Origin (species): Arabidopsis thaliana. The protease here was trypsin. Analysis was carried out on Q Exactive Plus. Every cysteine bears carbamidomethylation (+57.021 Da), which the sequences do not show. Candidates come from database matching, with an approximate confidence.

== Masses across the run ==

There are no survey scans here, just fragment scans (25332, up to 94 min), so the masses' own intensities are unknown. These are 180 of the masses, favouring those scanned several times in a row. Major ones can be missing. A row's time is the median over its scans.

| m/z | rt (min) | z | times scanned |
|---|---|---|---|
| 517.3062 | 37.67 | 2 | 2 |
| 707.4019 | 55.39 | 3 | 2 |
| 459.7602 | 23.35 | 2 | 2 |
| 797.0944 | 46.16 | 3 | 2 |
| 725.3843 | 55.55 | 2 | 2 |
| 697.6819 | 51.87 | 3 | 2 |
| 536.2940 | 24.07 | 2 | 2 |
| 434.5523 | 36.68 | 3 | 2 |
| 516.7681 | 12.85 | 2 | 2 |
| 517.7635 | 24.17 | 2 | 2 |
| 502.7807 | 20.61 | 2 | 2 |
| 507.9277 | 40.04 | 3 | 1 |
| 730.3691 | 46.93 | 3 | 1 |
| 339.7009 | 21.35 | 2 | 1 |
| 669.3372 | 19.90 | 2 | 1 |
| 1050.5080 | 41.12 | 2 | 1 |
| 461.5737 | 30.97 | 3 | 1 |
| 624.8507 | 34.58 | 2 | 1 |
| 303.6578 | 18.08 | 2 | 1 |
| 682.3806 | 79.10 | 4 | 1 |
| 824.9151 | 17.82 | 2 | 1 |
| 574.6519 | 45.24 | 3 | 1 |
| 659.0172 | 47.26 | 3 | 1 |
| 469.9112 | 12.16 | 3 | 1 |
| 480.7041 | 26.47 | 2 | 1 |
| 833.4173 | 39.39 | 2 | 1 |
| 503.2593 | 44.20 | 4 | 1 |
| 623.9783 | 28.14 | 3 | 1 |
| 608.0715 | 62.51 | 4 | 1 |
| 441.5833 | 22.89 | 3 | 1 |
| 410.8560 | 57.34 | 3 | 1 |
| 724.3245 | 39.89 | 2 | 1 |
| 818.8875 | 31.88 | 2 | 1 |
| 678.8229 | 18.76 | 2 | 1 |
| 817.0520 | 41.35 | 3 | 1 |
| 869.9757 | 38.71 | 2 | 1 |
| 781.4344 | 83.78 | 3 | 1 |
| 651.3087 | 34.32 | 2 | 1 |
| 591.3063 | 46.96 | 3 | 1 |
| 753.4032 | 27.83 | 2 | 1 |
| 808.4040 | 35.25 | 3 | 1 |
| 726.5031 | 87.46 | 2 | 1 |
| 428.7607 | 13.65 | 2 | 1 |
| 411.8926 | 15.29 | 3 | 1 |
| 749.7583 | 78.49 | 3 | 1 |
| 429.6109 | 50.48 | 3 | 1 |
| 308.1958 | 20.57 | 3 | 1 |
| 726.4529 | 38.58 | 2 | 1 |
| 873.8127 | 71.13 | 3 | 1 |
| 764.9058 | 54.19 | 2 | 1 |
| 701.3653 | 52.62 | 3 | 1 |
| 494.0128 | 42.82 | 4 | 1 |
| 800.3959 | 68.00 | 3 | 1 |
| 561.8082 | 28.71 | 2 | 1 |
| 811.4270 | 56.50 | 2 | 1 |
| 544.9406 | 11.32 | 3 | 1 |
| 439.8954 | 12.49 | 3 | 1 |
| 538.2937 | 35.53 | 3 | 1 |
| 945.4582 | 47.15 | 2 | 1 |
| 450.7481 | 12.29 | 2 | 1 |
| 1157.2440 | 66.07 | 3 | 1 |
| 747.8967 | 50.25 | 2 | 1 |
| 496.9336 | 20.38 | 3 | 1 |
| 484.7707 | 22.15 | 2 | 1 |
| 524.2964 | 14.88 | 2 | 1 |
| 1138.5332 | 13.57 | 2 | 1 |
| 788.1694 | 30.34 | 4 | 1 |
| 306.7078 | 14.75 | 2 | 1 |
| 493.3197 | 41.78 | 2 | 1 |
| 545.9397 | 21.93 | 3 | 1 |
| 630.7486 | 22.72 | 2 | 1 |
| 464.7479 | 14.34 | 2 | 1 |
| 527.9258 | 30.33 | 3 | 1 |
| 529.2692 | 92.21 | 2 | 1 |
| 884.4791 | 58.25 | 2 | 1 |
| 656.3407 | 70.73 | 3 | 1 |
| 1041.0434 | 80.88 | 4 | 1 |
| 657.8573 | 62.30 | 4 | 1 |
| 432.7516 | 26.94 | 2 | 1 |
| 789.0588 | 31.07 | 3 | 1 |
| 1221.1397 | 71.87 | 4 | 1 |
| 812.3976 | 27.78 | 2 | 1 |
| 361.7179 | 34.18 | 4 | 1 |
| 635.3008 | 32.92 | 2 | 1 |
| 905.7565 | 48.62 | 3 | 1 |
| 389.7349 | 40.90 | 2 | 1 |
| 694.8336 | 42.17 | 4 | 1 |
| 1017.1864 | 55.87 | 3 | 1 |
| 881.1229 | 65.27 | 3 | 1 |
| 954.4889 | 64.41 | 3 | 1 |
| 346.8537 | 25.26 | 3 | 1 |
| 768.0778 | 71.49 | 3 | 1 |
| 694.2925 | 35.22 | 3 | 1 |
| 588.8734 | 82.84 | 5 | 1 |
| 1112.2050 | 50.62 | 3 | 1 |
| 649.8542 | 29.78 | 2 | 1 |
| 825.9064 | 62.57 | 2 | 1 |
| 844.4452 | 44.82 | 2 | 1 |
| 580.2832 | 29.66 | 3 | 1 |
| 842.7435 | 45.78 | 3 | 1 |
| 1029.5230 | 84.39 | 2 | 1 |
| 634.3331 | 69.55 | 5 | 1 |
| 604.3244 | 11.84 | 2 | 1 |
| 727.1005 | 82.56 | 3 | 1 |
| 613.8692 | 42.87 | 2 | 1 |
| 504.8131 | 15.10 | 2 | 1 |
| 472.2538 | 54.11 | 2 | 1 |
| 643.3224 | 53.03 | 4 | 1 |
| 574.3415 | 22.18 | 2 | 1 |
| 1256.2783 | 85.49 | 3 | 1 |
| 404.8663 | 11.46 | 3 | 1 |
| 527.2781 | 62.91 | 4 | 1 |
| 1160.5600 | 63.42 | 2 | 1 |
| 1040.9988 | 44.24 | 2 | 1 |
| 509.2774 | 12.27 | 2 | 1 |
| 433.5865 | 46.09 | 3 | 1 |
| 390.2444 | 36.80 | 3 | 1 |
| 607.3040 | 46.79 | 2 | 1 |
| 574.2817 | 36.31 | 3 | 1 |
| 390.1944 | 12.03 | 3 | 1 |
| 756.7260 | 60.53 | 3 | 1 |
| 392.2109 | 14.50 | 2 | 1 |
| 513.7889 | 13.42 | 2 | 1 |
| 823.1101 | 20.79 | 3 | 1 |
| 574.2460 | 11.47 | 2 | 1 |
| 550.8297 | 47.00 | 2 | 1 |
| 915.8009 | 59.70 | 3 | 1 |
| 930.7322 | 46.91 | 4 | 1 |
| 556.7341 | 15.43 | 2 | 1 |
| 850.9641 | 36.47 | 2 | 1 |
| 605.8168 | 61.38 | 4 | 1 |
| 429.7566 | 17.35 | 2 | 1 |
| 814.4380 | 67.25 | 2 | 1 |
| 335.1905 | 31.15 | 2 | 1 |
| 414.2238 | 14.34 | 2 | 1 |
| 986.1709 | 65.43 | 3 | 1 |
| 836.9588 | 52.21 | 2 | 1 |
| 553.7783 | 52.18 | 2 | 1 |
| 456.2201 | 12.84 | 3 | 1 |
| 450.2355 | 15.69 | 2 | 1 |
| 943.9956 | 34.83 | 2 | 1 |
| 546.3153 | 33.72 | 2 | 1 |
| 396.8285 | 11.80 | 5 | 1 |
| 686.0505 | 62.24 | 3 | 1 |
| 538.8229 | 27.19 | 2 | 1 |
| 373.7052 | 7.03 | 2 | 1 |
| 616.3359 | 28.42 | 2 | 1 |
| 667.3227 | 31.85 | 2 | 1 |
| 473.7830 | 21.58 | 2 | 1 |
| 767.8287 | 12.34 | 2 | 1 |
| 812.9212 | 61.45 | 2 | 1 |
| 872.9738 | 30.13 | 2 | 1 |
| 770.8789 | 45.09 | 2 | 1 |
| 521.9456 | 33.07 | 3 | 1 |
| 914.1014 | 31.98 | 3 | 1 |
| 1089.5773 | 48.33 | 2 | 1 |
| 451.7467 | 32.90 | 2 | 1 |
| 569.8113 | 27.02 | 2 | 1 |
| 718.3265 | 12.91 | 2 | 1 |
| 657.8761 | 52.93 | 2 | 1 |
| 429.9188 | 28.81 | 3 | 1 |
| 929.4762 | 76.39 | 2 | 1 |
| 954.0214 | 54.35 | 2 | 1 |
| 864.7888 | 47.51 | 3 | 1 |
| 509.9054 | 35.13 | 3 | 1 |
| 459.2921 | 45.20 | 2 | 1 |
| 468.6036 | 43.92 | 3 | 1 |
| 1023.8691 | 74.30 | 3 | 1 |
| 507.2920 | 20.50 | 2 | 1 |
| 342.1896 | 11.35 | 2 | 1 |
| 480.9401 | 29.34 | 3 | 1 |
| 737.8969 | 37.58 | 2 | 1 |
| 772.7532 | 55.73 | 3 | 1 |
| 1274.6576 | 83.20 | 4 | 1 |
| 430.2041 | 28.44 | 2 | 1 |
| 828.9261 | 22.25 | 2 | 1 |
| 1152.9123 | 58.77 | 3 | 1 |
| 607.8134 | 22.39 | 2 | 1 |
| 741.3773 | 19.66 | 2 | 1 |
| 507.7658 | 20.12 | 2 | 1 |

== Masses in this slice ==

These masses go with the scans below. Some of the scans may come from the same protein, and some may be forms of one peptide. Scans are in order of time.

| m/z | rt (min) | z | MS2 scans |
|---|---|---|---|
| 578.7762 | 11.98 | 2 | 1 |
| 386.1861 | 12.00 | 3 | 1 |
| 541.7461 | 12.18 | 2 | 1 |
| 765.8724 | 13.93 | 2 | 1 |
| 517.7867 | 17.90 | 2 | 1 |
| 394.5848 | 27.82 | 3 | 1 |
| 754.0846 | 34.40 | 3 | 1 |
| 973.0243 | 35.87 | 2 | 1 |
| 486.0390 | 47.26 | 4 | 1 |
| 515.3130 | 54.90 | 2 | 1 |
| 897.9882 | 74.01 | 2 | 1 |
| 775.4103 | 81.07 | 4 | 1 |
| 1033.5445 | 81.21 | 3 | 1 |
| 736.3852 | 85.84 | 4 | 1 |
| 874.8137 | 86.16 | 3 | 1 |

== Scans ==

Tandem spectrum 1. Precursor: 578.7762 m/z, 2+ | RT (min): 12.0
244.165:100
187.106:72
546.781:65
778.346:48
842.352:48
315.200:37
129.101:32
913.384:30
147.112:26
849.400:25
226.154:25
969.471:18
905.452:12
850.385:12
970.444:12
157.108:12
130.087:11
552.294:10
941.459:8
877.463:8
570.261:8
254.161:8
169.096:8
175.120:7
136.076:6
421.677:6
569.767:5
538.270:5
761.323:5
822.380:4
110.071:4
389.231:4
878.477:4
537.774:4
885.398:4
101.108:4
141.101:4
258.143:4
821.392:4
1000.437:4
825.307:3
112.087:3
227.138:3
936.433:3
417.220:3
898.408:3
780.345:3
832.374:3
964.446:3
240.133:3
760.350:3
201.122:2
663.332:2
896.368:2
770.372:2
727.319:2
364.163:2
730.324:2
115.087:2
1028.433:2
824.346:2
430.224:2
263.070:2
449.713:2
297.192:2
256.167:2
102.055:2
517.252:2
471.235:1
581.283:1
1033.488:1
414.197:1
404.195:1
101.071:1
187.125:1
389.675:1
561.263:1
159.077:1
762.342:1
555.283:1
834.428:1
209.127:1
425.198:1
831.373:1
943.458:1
Annotated peaks:
101.108,immonium K
112.087,immonium R-NH3
129.101,y1-H2O
130.087,y1-NH3
136.076,immonium Y
147.112,y1
226.154,y2-H2O
227.138,y2-NH3
244.165,y2
254.161,b2
297.192,y3-H2O
315.200,y3
364.163,b5²⁺
389.231,a3
417.220,b3
421.677,b6²⁺
430.224,y4
569.767,prec-H2O²⁺
570.261,prec-NH3²⁺
727.319,b5
778.346,b6-CH4SO
824.346,b6-H2O
842.352,b6
896.368,b7-NH3
913.384,b7
1000.437,y8
Best candidate: RPYYM(ox)DAPK 0.99
Source protein: ATP-dependent Clp protease proteolytic subunit-related protein 3, chloroplastic (CLPR3, Q8L770)

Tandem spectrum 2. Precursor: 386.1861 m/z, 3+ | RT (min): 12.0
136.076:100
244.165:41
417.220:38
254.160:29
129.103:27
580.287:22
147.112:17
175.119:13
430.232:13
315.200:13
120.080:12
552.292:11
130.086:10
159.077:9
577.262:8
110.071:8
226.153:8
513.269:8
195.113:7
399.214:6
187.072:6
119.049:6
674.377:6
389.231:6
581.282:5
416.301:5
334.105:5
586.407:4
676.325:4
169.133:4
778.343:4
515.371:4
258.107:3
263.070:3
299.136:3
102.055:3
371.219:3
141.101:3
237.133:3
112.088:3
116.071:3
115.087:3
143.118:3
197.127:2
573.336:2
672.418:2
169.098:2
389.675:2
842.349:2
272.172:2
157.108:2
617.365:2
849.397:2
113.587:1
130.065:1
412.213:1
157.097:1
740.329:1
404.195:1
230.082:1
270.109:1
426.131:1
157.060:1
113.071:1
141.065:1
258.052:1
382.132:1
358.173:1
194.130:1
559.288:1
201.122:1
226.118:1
The same neutral mass as scan 1, in a different charge state and at about the same time. Recurring here: scan 1's b2, b3, b6, y1, y2, y3 and y4.
Annotated peaks:
112.088,immonium R-NH3
129.103,y1-H2O
130.086,y1-NH3
136.076,immonium Y
141.101,internal-AP-CO
147.112,y1
159.077,internal-DA-CO
169.098,internal-AP
187.072,internal-DA
226.153,y2-H2O
237.133,b2-NH3
244.165,y2
254.160,b2
263.070,internal-M(ox)D
315.200,y3
334.105,internal-M(ox)DA
389.231,a3
399.214,b3-H2O
412.213,y4-H2O
417.220,b3
426.131,internal-YM(ox)D
430.232,y4
552.292,a4
577.262,y5
580.287,b4
676.325,y6-CH4SO
740.329,y6
842.349,b6
Best candidate: RPYYM(ox)DAPK 0.99
Source protein: ATP-dependent Clp protease proteolytic subunit-related protein 3, chloroplastic (CLPR3, Q8L770)

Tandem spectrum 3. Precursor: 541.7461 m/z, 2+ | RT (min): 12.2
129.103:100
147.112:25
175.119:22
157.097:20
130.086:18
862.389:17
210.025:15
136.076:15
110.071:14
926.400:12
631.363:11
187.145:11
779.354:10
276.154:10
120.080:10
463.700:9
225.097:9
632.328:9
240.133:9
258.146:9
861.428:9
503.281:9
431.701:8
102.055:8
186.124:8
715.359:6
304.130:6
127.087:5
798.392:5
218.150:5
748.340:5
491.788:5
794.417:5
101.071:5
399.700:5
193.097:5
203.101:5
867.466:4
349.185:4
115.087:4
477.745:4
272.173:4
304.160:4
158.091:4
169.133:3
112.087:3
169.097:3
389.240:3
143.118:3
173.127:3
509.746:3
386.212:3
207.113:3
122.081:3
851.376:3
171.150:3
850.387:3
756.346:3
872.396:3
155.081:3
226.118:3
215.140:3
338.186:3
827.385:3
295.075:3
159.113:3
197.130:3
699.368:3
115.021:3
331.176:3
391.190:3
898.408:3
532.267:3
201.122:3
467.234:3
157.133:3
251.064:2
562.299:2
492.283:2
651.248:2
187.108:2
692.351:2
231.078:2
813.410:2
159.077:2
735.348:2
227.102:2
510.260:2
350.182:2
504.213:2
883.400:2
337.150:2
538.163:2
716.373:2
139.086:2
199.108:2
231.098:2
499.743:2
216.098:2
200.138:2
Annotated peaks:
102.055,immonium E
129.103,a2
130.086,y1-NH3
139.086,b2-H2O
147.112,y1
157.097,b2
240.133,b3-CH4SO
258.146,y2-H2O
276.154,y2
304.130,b3
389.240,y3
431.701,y7-CH4SO²⁺
463.700,y7²⁺
503.281,y4
504.213,internal-M(ox)ENI
509.746,prec-CH4SO²⁺
538.163,internal-M(ox)M(ox)EN
632.328,y5
715.359,y6-CH4SO
779.354,y6
862.389,y7-CH4SO
926.400,y7
Best candidate: GVM(ox)M(ox)ENIEK 0.99
Source protein: Vesicle-associated membrane protein 721 (VAMP721, Q9ZTW3) (or a close relative)

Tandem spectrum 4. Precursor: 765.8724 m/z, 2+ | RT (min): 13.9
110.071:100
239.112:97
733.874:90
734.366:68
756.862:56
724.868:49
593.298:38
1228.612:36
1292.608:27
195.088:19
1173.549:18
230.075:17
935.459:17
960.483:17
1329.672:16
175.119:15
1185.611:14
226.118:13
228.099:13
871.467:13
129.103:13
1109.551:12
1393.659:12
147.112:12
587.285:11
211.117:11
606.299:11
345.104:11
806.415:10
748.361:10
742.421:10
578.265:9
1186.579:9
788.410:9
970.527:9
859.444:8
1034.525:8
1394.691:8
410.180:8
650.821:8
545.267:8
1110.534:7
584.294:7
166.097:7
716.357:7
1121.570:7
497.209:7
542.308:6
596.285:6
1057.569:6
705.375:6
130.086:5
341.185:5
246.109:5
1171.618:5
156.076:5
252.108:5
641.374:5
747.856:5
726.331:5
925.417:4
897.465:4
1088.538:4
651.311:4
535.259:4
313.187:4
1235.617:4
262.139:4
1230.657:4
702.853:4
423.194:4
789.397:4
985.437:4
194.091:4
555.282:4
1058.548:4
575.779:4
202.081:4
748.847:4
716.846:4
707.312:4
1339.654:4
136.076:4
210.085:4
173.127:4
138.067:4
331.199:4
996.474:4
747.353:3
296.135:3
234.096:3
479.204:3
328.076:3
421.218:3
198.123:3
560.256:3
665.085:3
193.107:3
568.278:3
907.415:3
Annotated peaks:
110.071,immonium H
175.119,y1
211.117,a2
239.112,b2
296.135,b3
410.180,b4
421.218,y3
479.204,b5-H2O
497.209,b5
535.259,y4
568.278,a6
578.265,b6-H2O
596.285,b6
606.299,y5
641.374,y6-CH4SO
705.375,y6
707.312,b7-H2O
742.421,y7-CH4SO
756.862,prec-H2O²⁺
788.410,y7-H2O
789.397,y7-NH3
806.415,y7
871.467,y8-CH4SO
907.415,b9-H2O
935.459,y8
970.527,y9-CH4SO
996.474,b10
1034.525,y9
1110.534,b11
1121.570,y10
1235.617,y11
1292.608,y12
1329.672,y13-CH4SO
1393.659,y13
Best candidate: HTGNSVETVANVM(ox)R 0.99
Source protein: ATP-dependent Clp protease proteolytic subunit-related protein 3, chloroplastic (CLPR3, Q8L770)
Looks chimeric with: NDDPQTASRPWDK (2+), giving y1 147.112, b2 230.075, y2 262.139, b3 345.104, y4 545.267, y7 859.444, y8 960.483, b9 985.437, y9 1088.538

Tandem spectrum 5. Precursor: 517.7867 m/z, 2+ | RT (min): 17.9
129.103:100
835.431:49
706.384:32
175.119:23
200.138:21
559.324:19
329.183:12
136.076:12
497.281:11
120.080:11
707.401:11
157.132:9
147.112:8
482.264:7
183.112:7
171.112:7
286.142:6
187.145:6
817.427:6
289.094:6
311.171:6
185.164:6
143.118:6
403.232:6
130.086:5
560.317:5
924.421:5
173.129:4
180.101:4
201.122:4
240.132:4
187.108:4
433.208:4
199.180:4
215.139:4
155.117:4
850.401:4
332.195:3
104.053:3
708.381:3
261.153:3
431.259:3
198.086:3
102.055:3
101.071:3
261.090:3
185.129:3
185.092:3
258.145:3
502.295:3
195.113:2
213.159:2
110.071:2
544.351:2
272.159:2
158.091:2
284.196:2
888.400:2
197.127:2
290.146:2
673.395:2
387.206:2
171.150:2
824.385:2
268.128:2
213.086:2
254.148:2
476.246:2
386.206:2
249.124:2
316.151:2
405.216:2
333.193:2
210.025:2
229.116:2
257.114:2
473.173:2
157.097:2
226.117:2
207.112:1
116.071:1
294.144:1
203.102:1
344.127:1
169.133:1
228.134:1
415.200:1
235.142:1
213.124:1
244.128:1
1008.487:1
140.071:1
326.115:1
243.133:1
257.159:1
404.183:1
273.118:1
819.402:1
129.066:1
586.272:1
Annotated peaks:
102.055,immonium E
120.080,immonium F
158.091,y1-NH3
175.119,y1
183.112,b2-NH3
200.138,b2
273.118,y2-NH3
290.146,y2
311.171,b3-H2O
329.183,b3
386.206,y3-NH3
403.232,y3
405.216,internal-KEF
433.208,internal-EFGV
476.246,b4
482.264,y8²⁺
502.295,y4
559.324,y5
706.384,y6
817.427,y7-H2O
835.431,y7
Best candidate: AKEFGVIDR 0.99
Source protein: ATP-dependent Clp protease proteolytic subunit-related protein 3, chloroplastic (CLPR3, Q8L770)

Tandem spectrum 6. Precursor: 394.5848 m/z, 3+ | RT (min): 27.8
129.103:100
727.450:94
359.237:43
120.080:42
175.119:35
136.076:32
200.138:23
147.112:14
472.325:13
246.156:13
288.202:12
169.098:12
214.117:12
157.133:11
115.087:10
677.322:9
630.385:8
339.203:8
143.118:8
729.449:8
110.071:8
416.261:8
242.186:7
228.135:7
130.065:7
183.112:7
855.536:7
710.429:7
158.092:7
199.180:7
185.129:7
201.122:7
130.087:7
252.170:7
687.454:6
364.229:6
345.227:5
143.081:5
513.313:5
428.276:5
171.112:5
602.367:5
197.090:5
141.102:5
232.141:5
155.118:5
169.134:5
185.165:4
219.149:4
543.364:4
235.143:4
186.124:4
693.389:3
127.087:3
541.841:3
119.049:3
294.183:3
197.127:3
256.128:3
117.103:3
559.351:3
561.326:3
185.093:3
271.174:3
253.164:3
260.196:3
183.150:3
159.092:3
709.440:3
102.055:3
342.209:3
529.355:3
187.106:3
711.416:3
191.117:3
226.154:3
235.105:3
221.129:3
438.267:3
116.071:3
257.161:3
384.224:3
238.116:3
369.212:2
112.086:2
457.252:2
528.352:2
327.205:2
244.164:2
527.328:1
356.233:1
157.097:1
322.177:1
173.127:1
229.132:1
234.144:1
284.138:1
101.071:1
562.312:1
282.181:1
Annotated peaks:
112.086,immonium R-NH3
158.092,y1-NH3
175.119,y1
186.124,a2
197.090,b2-NH3
214.117,b2
219.149,b4-H2O²⁺
256.128,internal-PSA
271.174,y2-NH3
288.202,y2
327.205,b3
342.209,y3-NH3
356.233,internal-NLK
359.237,y3
364.229,y7²⁺
369.212,internal-PSAL
384.224,internal-KPSA
428.276,y8²⁺
438.267,b4-NH3
472.325,y4
541.841,y10²⁺
543.364,y5
630.385,y6
693.389,b7-NH3
709.440,y7-H2O
710.429,b7
727.450,y7
855.536,y8
Best candidate: VNLKPSALALR 0.99
Source protein: Probable prolyl 4-hydroxylase 9 (P4H9, Q8VZJ7)

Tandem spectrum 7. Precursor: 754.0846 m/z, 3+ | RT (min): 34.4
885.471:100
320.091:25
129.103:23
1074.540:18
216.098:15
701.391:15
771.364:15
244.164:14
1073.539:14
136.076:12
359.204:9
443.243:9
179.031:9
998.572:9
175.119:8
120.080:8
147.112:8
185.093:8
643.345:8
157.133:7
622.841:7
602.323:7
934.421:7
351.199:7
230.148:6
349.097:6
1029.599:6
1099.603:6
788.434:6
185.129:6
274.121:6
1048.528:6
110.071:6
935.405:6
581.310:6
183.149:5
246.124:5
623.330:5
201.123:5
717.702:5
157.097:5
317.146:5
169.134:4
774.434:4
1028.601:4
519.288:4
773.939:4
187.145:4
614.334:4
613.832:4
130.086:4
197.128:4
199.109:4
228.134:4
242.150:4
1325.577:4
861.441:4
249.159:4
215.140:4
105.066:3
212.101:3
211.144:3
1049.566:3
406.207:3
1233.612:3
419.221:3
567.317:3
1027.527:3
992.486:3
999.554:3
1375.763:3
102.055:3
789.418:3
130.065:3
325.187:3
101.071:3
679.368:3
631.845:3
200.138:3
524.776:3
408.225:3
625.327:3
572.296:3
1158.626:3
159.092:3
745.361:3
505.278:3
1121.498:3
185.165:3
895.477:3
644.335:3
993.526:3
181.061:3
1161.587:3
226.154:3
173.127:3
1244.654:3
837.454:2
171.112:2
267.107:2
Annotated peaks:
101.071,immonium Q
175.119,y1
216.098,b2
317.146,b3
325.187,internal-PNL
351.199,y6²⁺
406.207,internal-PPPN
419.221,b8²⁺
443.243,y8²⁺
524.776,b10²⁺
581.310,b11²⁺
622.841,b12-H2O²⁺
623.330,b12-NH3²⁺
625.327,b6-H2O
631.845,b12²⁺
643.345,b6
679.368,b13-H2O²⁺
701.391,y6
788.434,y7
837.454,b8
885.471,y8
998.572,y9
1048.528,b10
1099.603,y10
1244.654,b12-H2O
1375.763,b13
Best candidate: SQTKPTPPPNLTLPSPTISQR 0.99
Source protein: Ribosomal protein S21 family protein (GHS1, A0A1I9LRJ3)

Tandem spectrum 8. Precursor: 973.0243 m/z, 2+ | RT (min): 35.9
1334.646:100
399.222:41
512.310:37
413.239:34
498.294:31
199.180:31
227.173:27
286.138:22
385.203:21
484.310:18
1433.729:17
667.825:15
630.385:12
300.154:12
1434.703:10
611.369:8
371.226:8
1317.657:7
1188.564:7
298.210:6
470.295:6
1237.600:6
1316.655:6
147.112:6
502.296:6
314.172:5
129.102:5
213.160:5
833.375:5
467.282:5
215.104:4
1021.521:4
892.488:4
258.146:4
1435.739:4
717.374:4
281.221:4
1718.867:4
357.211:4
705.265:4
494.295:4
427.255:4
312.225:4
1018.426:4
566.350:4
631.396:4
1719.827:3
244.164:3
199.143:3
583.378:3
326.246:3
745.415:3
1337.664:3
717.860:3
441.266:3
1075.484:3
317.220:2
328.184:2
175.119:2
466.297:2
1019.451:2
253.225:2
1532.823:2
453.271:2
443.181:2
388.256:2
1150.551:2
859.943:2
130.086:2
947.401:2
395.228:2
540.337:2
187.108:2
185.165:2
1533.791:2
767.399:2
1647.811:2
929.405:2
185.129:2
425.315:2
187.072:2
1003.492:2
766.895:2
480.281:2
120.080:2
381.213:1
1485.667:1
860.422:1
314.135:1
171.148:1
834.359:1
Annotated peaks:
120.080,immonium F
129.102,y1-H2O
130.086,y1-NH3
147.112,y1
171.148,internal-VV-CO
185.129,internal-IA
187.072,internal-AD
187.108,internal-DV-CO
199.143,internal-VV
199.180,a2
215.104,internal-DV
227.173,b2
286.138,internal-ADV
298.210,b3
300.154,internal-IAD
314.135,internal-PSE
314.172,internal-DVV
317.220,y3
371.226,y4-NH3
385.203,internal-ADVV
388.256,y4
395.228,b4-H2O
399.222,internal-IADV
413.239,b4
484.310,a5
494.295,b5-H2O
502.296,y5
512.310,b5
583.378,a6
611.369,b6
630.385,y6
667.825,y12²⁺
705.265,internal-PSEEFD
717.374,y13²⁺
745.415,y7
766.895,y14²⁺
767.399,y14²⁺ iso1
859.943,y16²⁺
892.488,y8
1021.521,y9
1150.551,y10
1237.600,y11
1316.655,y12-H2O
1317.657,y12-NH3
1334.646,y12
1433.729,y13
1532.823,y14
1647.811,y15
1718.867,y16
Best candidate: IIADVVPSEEFDKNAGIK 0.99
Source protein: ATP-dependent Clp protease proteolytic subunit-related protein 3, chloroplastic (CLPR3, Q8L770)

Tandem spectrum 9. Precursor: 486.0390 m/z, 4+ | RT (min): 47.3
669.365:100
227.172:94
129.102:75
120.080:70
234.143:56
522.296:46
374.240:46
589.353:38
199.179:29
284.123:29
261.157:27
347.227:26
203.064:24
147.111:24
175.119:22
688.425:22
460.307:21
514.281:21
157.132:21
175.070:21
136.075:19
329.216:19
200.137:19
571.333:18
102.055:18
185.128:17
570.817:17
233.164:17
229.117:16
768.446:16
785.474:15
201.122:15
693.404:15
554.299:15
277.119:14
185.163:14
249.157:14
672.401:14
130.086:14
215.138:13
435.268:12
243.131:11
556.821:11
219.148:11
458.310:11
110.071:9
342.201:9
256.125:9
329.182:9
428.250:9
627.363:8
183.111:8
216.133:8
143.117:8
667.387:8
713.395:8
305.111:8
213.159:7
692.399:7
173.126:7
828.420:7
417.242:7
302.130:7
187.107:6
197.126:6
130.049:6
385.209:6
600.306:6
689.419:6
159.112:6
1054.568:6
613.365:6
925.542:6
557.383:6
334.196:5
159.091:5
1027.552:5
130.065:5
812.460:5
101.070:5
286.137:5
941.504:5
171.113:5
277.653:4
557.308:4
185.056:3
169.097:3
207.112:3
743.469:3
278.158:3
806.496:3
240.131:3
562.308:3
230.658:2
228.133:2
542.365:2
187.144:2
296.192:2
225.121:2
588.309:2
Annotated peaks:
102.055,immonium E
129.102,y1-H2O
130.086,y1-NH3
147.111,y1
183.111,b2-NH3
200.137,b2
216.133,y2-H2O
230.658,y4²⁺
234.143,y2
329.182,b3
329.216,y3-H2O
342.201,internal-EVI
347.227,y3
428.250,b4
460.307,y4
514.281,b9²⁺
562.308,b10-NH3²⁺
570.817,b10²⁺
571.333,y5-H2O
589.353,y5
627.363,b11²⁺
688.425,y6
692.399,y12-NH3²⁺
1027.552,b9
Best candidate: AKEVITNRDILVELLSK 0.99
Source protein: ATP-dependent Clp protease proteolytic subunit-related protein 3, chloroplastic (CLPR3, Q8L770)

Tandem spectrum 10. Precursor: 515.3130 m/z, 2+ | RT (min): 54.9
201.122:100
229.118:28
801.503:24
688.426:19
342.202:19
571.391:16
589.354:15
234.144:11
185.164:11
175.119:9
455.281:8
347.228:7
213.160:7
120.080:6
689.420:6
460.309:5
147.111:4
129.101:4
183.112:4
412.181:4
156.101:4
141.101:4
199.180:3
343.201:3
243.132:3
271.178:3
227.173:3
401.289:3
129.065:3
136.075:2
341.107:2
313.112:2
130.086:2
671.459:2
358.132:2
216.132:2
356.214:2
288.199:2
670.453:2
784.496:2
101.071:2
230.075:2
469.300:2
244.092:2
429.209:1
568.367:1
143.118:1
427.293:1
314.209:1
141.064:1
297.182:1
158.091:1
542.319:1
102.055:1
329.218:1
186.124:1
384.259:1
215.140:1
Compared with scan 9, this peptide measures about 911.52 Da lighter. The peaks in common include that scan's y1, y2, y3, y4, y5 and y6.
Annotated peaks:
102.055,immonium E
129.101,y1-H2O
130.086,y1-NH3
147.111,y1
185.164,internal-LV-CO
199.180,internal-IL-CO
201.122,a2
213.160,internal-LV
215.140,internal-EL-CO
216.132,y2-H2O
227.173,internal-IL
229.118,b2
234.144,y2
243.132,internal-EL
314.209,a3
329.218,y3-H2O
342.202,b3
347.228,y3
460.309,y4
589.354,y5
688.426,y6
801.503,y7
Best candidate: DILVELLSK 0.99
Source protein: ATP-dependent Clp protease proteolytic subunit-related protein 3, chloroplastic (CLPR3, Q8L770)

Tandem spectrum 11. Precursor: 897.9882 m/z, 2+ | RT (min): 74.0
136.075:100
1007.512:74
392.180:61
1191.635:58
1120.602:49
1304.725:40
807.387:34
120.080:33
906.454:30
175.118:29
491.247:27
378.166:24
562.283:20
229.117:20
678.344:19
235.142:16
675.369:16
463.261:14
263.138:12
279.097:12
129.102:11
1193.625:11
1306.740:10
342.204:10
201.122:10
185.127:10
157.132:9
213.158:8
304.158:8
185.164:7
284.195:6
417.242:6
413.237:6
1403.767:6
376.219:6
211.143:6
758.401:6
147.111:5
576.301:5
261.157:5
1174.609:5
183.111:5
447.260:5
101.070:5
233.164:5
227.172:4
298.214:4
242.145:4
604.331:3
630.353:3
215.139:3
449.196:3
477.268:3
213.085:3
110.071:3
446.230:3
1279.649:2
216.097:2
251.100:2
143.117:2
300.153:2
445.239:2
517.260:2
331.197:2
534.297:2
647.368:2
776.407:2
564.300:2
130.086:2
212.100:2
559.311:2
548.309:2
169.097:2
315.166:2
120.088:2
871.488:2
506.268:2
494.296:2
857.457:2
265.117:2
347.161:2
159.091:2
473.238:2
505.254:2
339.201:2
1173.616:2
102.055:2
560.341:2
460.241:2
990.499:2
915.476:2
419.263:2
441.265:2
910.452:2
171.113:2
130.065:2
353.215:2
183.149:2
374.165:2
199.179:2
Annotated peaks:
102.055,immonium E
120.080,immonium F
136.075,immonium Y
157.132,internal-LA-CO
175.118,y1
185.127,internal-LA
185.164,internal-VL-CO
201.122,a2
213.158,internal-VL
215.139,internal-LT
229.117,b2
233.164,internal-FL-CO
235.142,internal-YV-CO
251.100,internal-DY-CO
261.157,internal-FL
263.138,internal-YV
279.097,internal-DY
284.195,internal-VLA
304.158,y2
374.165,b3-H2O
376.219,internal-YVL
378.166,internal-DYV
392.180,b3
417.242,y3
447.260,internal-YVLA
473.238,b4-H2O
491.247,b4
564.300,y4
604.331,b5
647.368,a6
675.369,b6
678.344,y5
807.387,y6
871.488,b8-H2O
906.454,y7
990.499,y8-NH3
1007.512,y8
1120.602,y9
1173.616,y10-H2O
1174.609,y10-NH3
1191.635,y10
1304.725,y11
1403.767,y12
Best candidate: LDYVLALTVENFLER 0.99
Source protein: Small ribosomal subunit protein uS4z (RPS9B, Q9LXG1) (or a close relative)

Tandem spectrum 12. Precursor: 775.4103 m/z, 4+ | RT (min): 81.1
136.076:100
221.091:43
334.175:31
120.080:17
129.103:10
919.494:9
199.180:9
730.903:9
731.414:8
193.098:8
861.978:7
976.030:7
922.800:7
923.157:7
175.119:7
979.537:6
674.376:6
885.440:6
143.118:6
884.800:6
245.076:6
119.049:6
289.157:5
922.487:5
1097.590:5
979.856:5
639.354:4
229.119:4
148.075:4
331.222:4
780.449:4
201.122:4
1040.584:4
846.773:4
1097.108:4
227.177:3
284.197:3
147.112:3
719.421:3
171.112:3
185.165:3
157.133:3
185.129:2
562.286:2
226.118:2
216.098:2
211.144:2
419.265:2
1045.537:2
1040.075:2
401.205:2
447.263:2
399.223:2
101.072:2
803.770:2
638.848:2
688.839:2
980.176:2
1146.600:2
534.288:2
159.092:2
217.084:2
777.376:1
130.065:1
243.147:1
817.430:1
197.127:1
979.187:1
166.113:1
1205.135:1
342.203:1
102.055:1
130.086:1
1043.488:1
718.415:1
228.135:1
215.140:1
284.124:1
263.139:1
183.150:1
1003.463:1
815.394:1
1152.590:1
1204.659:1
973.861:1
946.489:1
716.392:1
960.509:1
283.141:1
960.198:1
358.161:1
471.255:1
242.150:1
Annotated peaks:
101.072,immonium Q
102.055,immonium E
120.080,immonium F
136.076,immonium Y
143.118,internal-GL-CO
157.133,internal-LA-CO
166.113,y2²⁺
171.112,internal-GL
175.119,y1
185.129,internal-LA
193.098,a2
197.127,internal-LT-H2O
199.180,internal-LL-CO
201.122,internal-TV
215.140,internal-LT
216.098,internal-SQ
217.084,internal-ES
221.091,b2
227.177,internal-LL
229.119,internal-LD
243.147,internal-NK
245.076,internal-DE
263.139,internal-YV
284.197,internal-GLL
331.222,y2
334.175,b3
342.203,internal-LLD
358.161,internal-LDE
399.223,internal-GLLD
419.265,a4
447.263,b4
471.255,internal-NKLD
534.288,a5
562.286,b5
638.848,y10²⁺
674.376,y11²⁺
688.839,b12²⁺
730.903,y12²⁺
780.449,y13²⁺
817.430,y6-NH3
861.978,y14²⁺
884.800,y22³⁺
919.494,y15²⁺
922.487,y23³⁺
946.489,y7-NH3
960.198,y24³⁺
976.030,y16²⁺
979.187,y25³⁺
1040.075,y17²⁺
1040.584,y17²⁺ iso1
1045.537,y8-NH3
1097.108,y18²⁺
1146.600,y9-NH3
1204.659,y20²⁺
Best candidate: YGLLDESQNKLDYVLALTVENFLERR 0.99
Source protein: Small ribosomal subunit protein uS4z (RPS9B, Q9LXG1)

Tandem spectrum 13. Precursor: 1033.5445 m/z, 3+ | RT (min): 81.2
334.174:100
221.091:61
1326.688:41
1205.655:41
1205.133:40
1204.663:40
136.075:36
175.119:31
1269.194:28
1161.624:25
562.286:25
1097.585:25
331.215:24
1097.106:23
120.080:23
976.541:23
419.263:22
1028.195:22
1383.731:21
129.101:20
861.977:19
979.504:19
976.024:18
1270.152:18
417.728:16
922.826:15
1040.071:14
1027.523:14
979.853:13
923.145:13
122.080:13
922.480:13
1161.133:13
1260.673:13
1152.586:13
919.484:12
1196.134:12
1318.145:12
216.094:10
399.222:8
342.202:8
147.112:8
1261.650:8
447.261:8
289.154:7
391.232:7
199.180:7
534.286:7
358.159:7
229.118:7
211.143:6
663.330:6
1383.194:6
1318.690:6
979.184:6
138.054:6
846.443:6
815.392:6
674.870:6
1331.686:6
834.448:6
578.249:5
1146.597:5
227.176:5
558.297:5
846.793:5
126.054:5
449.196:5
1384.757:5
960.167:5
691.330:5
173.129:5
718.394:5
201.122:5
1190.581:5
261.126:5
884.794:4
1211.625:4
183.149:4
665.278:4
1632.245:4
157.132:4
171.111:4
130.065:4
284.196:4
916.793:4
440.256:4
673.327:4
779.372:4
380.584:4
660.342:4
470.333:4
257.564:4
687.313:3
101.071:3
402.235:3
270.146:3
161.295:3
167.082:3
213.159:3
Same neutral mass as scan 12, at another charge and at about the same time. The peaks in common include scan 12's y14²⁺, y15²⁺, y16²⁺, y17²⁺, y18²⁺, y20²⁺, y23³⁺ and y25³⁺.
Annotated peaks:
101.071,immonium Q
120.080,immonium F
136.075,immonium Y
171.111,internal-GL
173.129,internal-TV-CO
175.119,y1
199.180,internal-LL-CO
201.122,internal-TV
213.159,internal-VL
221.091,b2
227.176,internal-LL
229.118,internal-LD
284.196,internal-GLL
331.215,y2
334.174,b3
342.202,internal-LLD
358.159,internal-LDE
399.222,internal-GLLD
417.728,y6²⁺
419.263,a4
447.261,b4
562.286,b5
663.330,a6
673.327,b6-H2O
691.330,b6
834.448,y6
861.977,y14²⁺
919.484,y15²⁺
922.480,y23³⁺
976.024,y16²⁺
979.184,y25³⁺
1027.523,prec-H2O³⁺
1040.071,y17²⁺
1097.106,y18²⁺
1146.597,y9-NH3
1161.133,y19²⁺
1196.134,y20-NH3²⁺
1204.663,y20²⁺
1260.673,y21-NH3²⁺
1261.650,b11
1269.194,y21²⁺
1326.688,y22²⁺
Best candidate: YGLLDESQNKLDYVLALTVENFLERR 0.99
Source protein: Small ribosomal subunit protein uS4z (RPS9B, Q9LXG1)

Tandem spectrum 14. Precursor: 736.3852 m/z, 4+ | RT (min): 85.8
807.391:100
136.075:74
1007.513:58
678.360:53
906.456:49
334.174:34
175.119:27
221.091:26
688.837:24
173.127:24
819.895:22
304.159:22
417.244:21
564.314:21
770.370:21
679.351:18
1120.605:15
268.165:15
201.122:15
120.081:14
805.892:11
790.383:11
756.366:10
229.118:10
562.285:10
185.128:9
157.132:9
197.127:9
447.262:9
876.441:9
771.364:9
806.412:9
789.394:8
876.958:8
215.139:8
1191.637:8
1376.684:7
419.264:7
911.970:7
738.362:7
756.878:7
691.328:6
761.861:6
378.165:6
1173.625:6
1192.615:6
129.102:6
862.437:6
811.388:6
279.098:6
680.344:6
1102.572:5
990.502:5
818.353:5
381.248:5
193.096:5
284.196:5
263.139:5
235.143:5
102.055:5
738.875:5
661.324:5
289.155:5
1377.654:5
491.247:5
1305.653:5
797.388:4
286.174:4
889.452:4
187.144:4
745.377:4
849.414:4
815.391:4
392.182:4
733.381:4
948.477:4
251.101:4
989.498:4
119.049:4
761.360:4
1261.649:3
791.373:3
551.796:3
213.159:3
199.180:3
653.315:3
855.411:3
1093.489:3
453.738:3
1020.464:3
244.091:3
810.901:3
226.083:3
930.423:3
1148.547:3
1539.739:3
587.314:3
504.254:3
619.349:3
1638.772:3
Relative to scan 13, the neutral mass is about 156.10 Da lighter. The peaks in common include scan 13's b2, b3, b4, b5, b6, b11 and y1. Shifted by that mass: that scan's y6 to 678.360 (y5 here).
Annotated peaks:
102.055,immonium E
120.081,immonium F
136.075,immonium Y
157.132,internal-LA-CO
173.127,internal-TV-CO
175.119,y1
185.128,internal-LA
187.144,internal-LT-CO
193.096,a2
197.127,internal-LT-H2O
201.122,internal-TV
213.159,internal-VL
215.139,internal-LT
221.091,b2
226.083,internal-EN-H2O
229.118,internal-LD
235.143,internal-YV-CO
244.091,internal-EN
251.101,internal-DY-CO
263.139,internal-YV
268.165,internal-ALT-H2O
279.098,internal-DY
284.196,internal-GLL
286.174,internal-ALT
304.159,y2
334.174,b3
378.165,internal-DYV
392.182,internal-LDY
417.244,y3
419.264,a4
447.262,b4
453.738,y7²⁺
491.247,internal-LDYV
504.254,y8²⁺
551.796,y9-H2O²⁺
562.285,b5
564.314,y4
587.314,y10-H2O²⁺
661.324,y5-NH3
678.360,y5
688.837,b12²⁺
691.328,b6
761.360,b13-H2O²⁺
761.861,b13-NH3²⁺
770.370,b13²⁺
789.394,y6-H2O
790.383,y6-NH3
807.391,y6
810.901,b14-H2O²⁺
811.388,b14-NH3²⁺
819.895,b14²⁺
876.441,b15²⁺
889.452,y7-NH3
906.456,y7
911.970,b16²⁺
989.498,y8-H2O
990.502,y8-NH3
1007.513,y8
1020.464,b9
1102.572,y9-H2O
1120.605,y9
1148.547,b10
1173.625,y10-H2O
1191.637,y10
1261.649,b11
1376.684,b12
1539.739,b13
1638.772,b14
Best candidate: YGLLDESQNKLDYVLALTVENFLER 0.99
Source protein: Small ribosomal subunit protein uS4z (RPS9B, Q9LXG1)

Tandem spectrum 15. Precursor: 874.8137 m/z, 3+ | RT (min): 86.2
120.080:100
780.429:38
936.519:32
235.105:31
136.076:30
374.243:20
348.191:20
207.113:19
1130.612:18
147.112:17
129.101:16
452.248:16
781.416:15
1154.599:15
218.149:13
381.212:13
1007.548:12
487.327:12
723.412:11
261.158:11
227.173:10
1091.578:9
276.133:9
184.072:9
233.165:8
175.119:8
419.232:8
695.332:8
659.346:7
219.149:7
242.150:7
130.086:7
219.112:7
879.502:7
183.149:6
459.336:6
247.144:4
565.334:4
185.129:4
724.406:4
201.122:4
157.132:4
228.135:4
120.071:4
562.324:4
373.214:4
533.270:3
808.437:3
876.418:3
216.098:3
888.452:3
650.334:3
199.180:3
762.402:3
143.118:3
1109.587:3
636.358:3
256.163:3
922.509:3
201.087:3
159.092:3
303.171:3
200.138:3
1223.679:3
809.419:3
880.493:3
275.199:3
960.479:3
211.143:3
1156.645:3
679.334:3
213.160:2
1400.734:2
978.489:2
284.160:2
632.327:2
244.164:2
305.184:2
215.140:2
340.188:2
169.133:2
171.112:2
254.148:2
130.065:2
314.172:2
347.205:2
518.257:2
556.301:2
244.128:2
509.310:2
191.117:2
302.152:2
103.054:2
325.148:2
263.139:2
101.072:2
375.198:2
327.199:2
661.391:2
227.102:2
Annotated peaks:
120.080,immonium F
129.101,y1-H2O
130.086,y1-NH3
136.076,immonium Y
147.112,y1
157.132,internal-LA-CO
185.129,internal-LA
191.117,internal-FA-CO
199.180,internal-LL-CO
200.138,y2-H2O
201.087,internal-AE
201.122,y2-NH3
207.113,a2
215.140,internal-TL
216.098,internal-GSA
218.149,y2
219.112,internal-FA
219.149,internal-FV-CO
227.173,internal-LL
228.135,internal-AGV
233.165,internal-FI-CO
235.105,b2
244.128,internal-VGS
247.144,internal-FV
256.163,internal-AIA
261.158,internal-FI
276.133,internal-FAG
314.172,internal-LAE
348.191,b3
374.243,internal-LLF
375.198,internal-VFAG
381.212,y3
419.232,b4
452.248,y4
565.334,y5
695.332,b6
723.412,y7
762.402,y8-H2O
780.429,y8
808.437,b7
879.502,y9
936.519,y10
978.489,b9-H2O
1007.548,y11
1091.578,b10-H2O
1109.587,b10
1154.599,y12
1400.734,y14
Best candidate: AYLAEFISTLLFVFAGVGSAIAYAK 0.99
Source protein: Aquaporin TIP2-1 (TIP2-1, Q41951)

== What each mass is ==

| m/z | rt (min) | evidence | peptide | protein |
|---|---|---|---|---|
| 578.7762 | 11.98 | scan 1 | RPYYM(ox)DAPK | CLPR3 |
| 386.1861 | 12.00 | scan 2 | RPYYM(ox)DAPK | CLPR3 |
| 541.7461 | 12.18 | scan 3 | GVM(ox)M(ox)ENIEK | VAMP721 (or a close relative) |
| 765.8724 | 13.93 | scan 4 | HTGNSVETVANVM(ox)R | CLPR3 |
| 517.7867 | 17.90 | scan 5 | AKEFGVIDR | CLPR3 |
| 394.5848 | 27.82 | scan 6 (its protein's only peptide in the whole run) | VNLKPSALALR | P4H9 (rests on one peptide) |
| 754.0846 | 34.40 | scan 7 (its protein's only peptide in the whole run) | SQTKPTPPPNLTLPSPTISQR | GHS1 (rests on one peptide) |
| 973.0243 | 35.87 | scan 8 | IIADVVPSEEFDKNAGIK | CLPR3 |
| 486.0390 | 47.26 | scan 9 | AKEVITNRDILVELLSK | CLPR3 |
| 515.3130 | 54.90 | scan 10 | DILVELLSK | CLPR3 |
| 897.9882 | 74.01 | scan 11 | LDYVLALTVENFLER | RPS9B (or a close relative) |
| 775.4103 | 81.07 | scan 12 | YGLLDESQNKLDYVLALTVENFLERR | RPS9B |
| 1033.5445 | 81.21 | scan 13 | YGLLDESQNKLDYVLALTVENFLERR | RPS9B |
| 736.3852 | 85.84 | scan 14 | YGLLDESQNKLDYVLALTVENFLER | RPS9B |
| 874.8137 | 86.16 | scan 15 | AYLAEFISTLLFVFAGVGSAIAYAK | TIP2-1 |

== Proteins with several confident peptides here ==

- Scans 1, 2, 4, 5, 8, 9 and 10: 6 peptides of ATP-dependent Clp protease proteolytic subunit-related protein 3, chloroplastic (CLPR3, Q8L770). These scans cover residues 253-301 and 310-327 of its 330 residues.
- Scans 11, 12, 13 and 14: 3 peptides of Small ribosomal subunit protein uS4z (RPS9B, Q9LXG1). These scans cover residues 85-110 of its 198 residues. 1 of the peptides could also come from a close relative.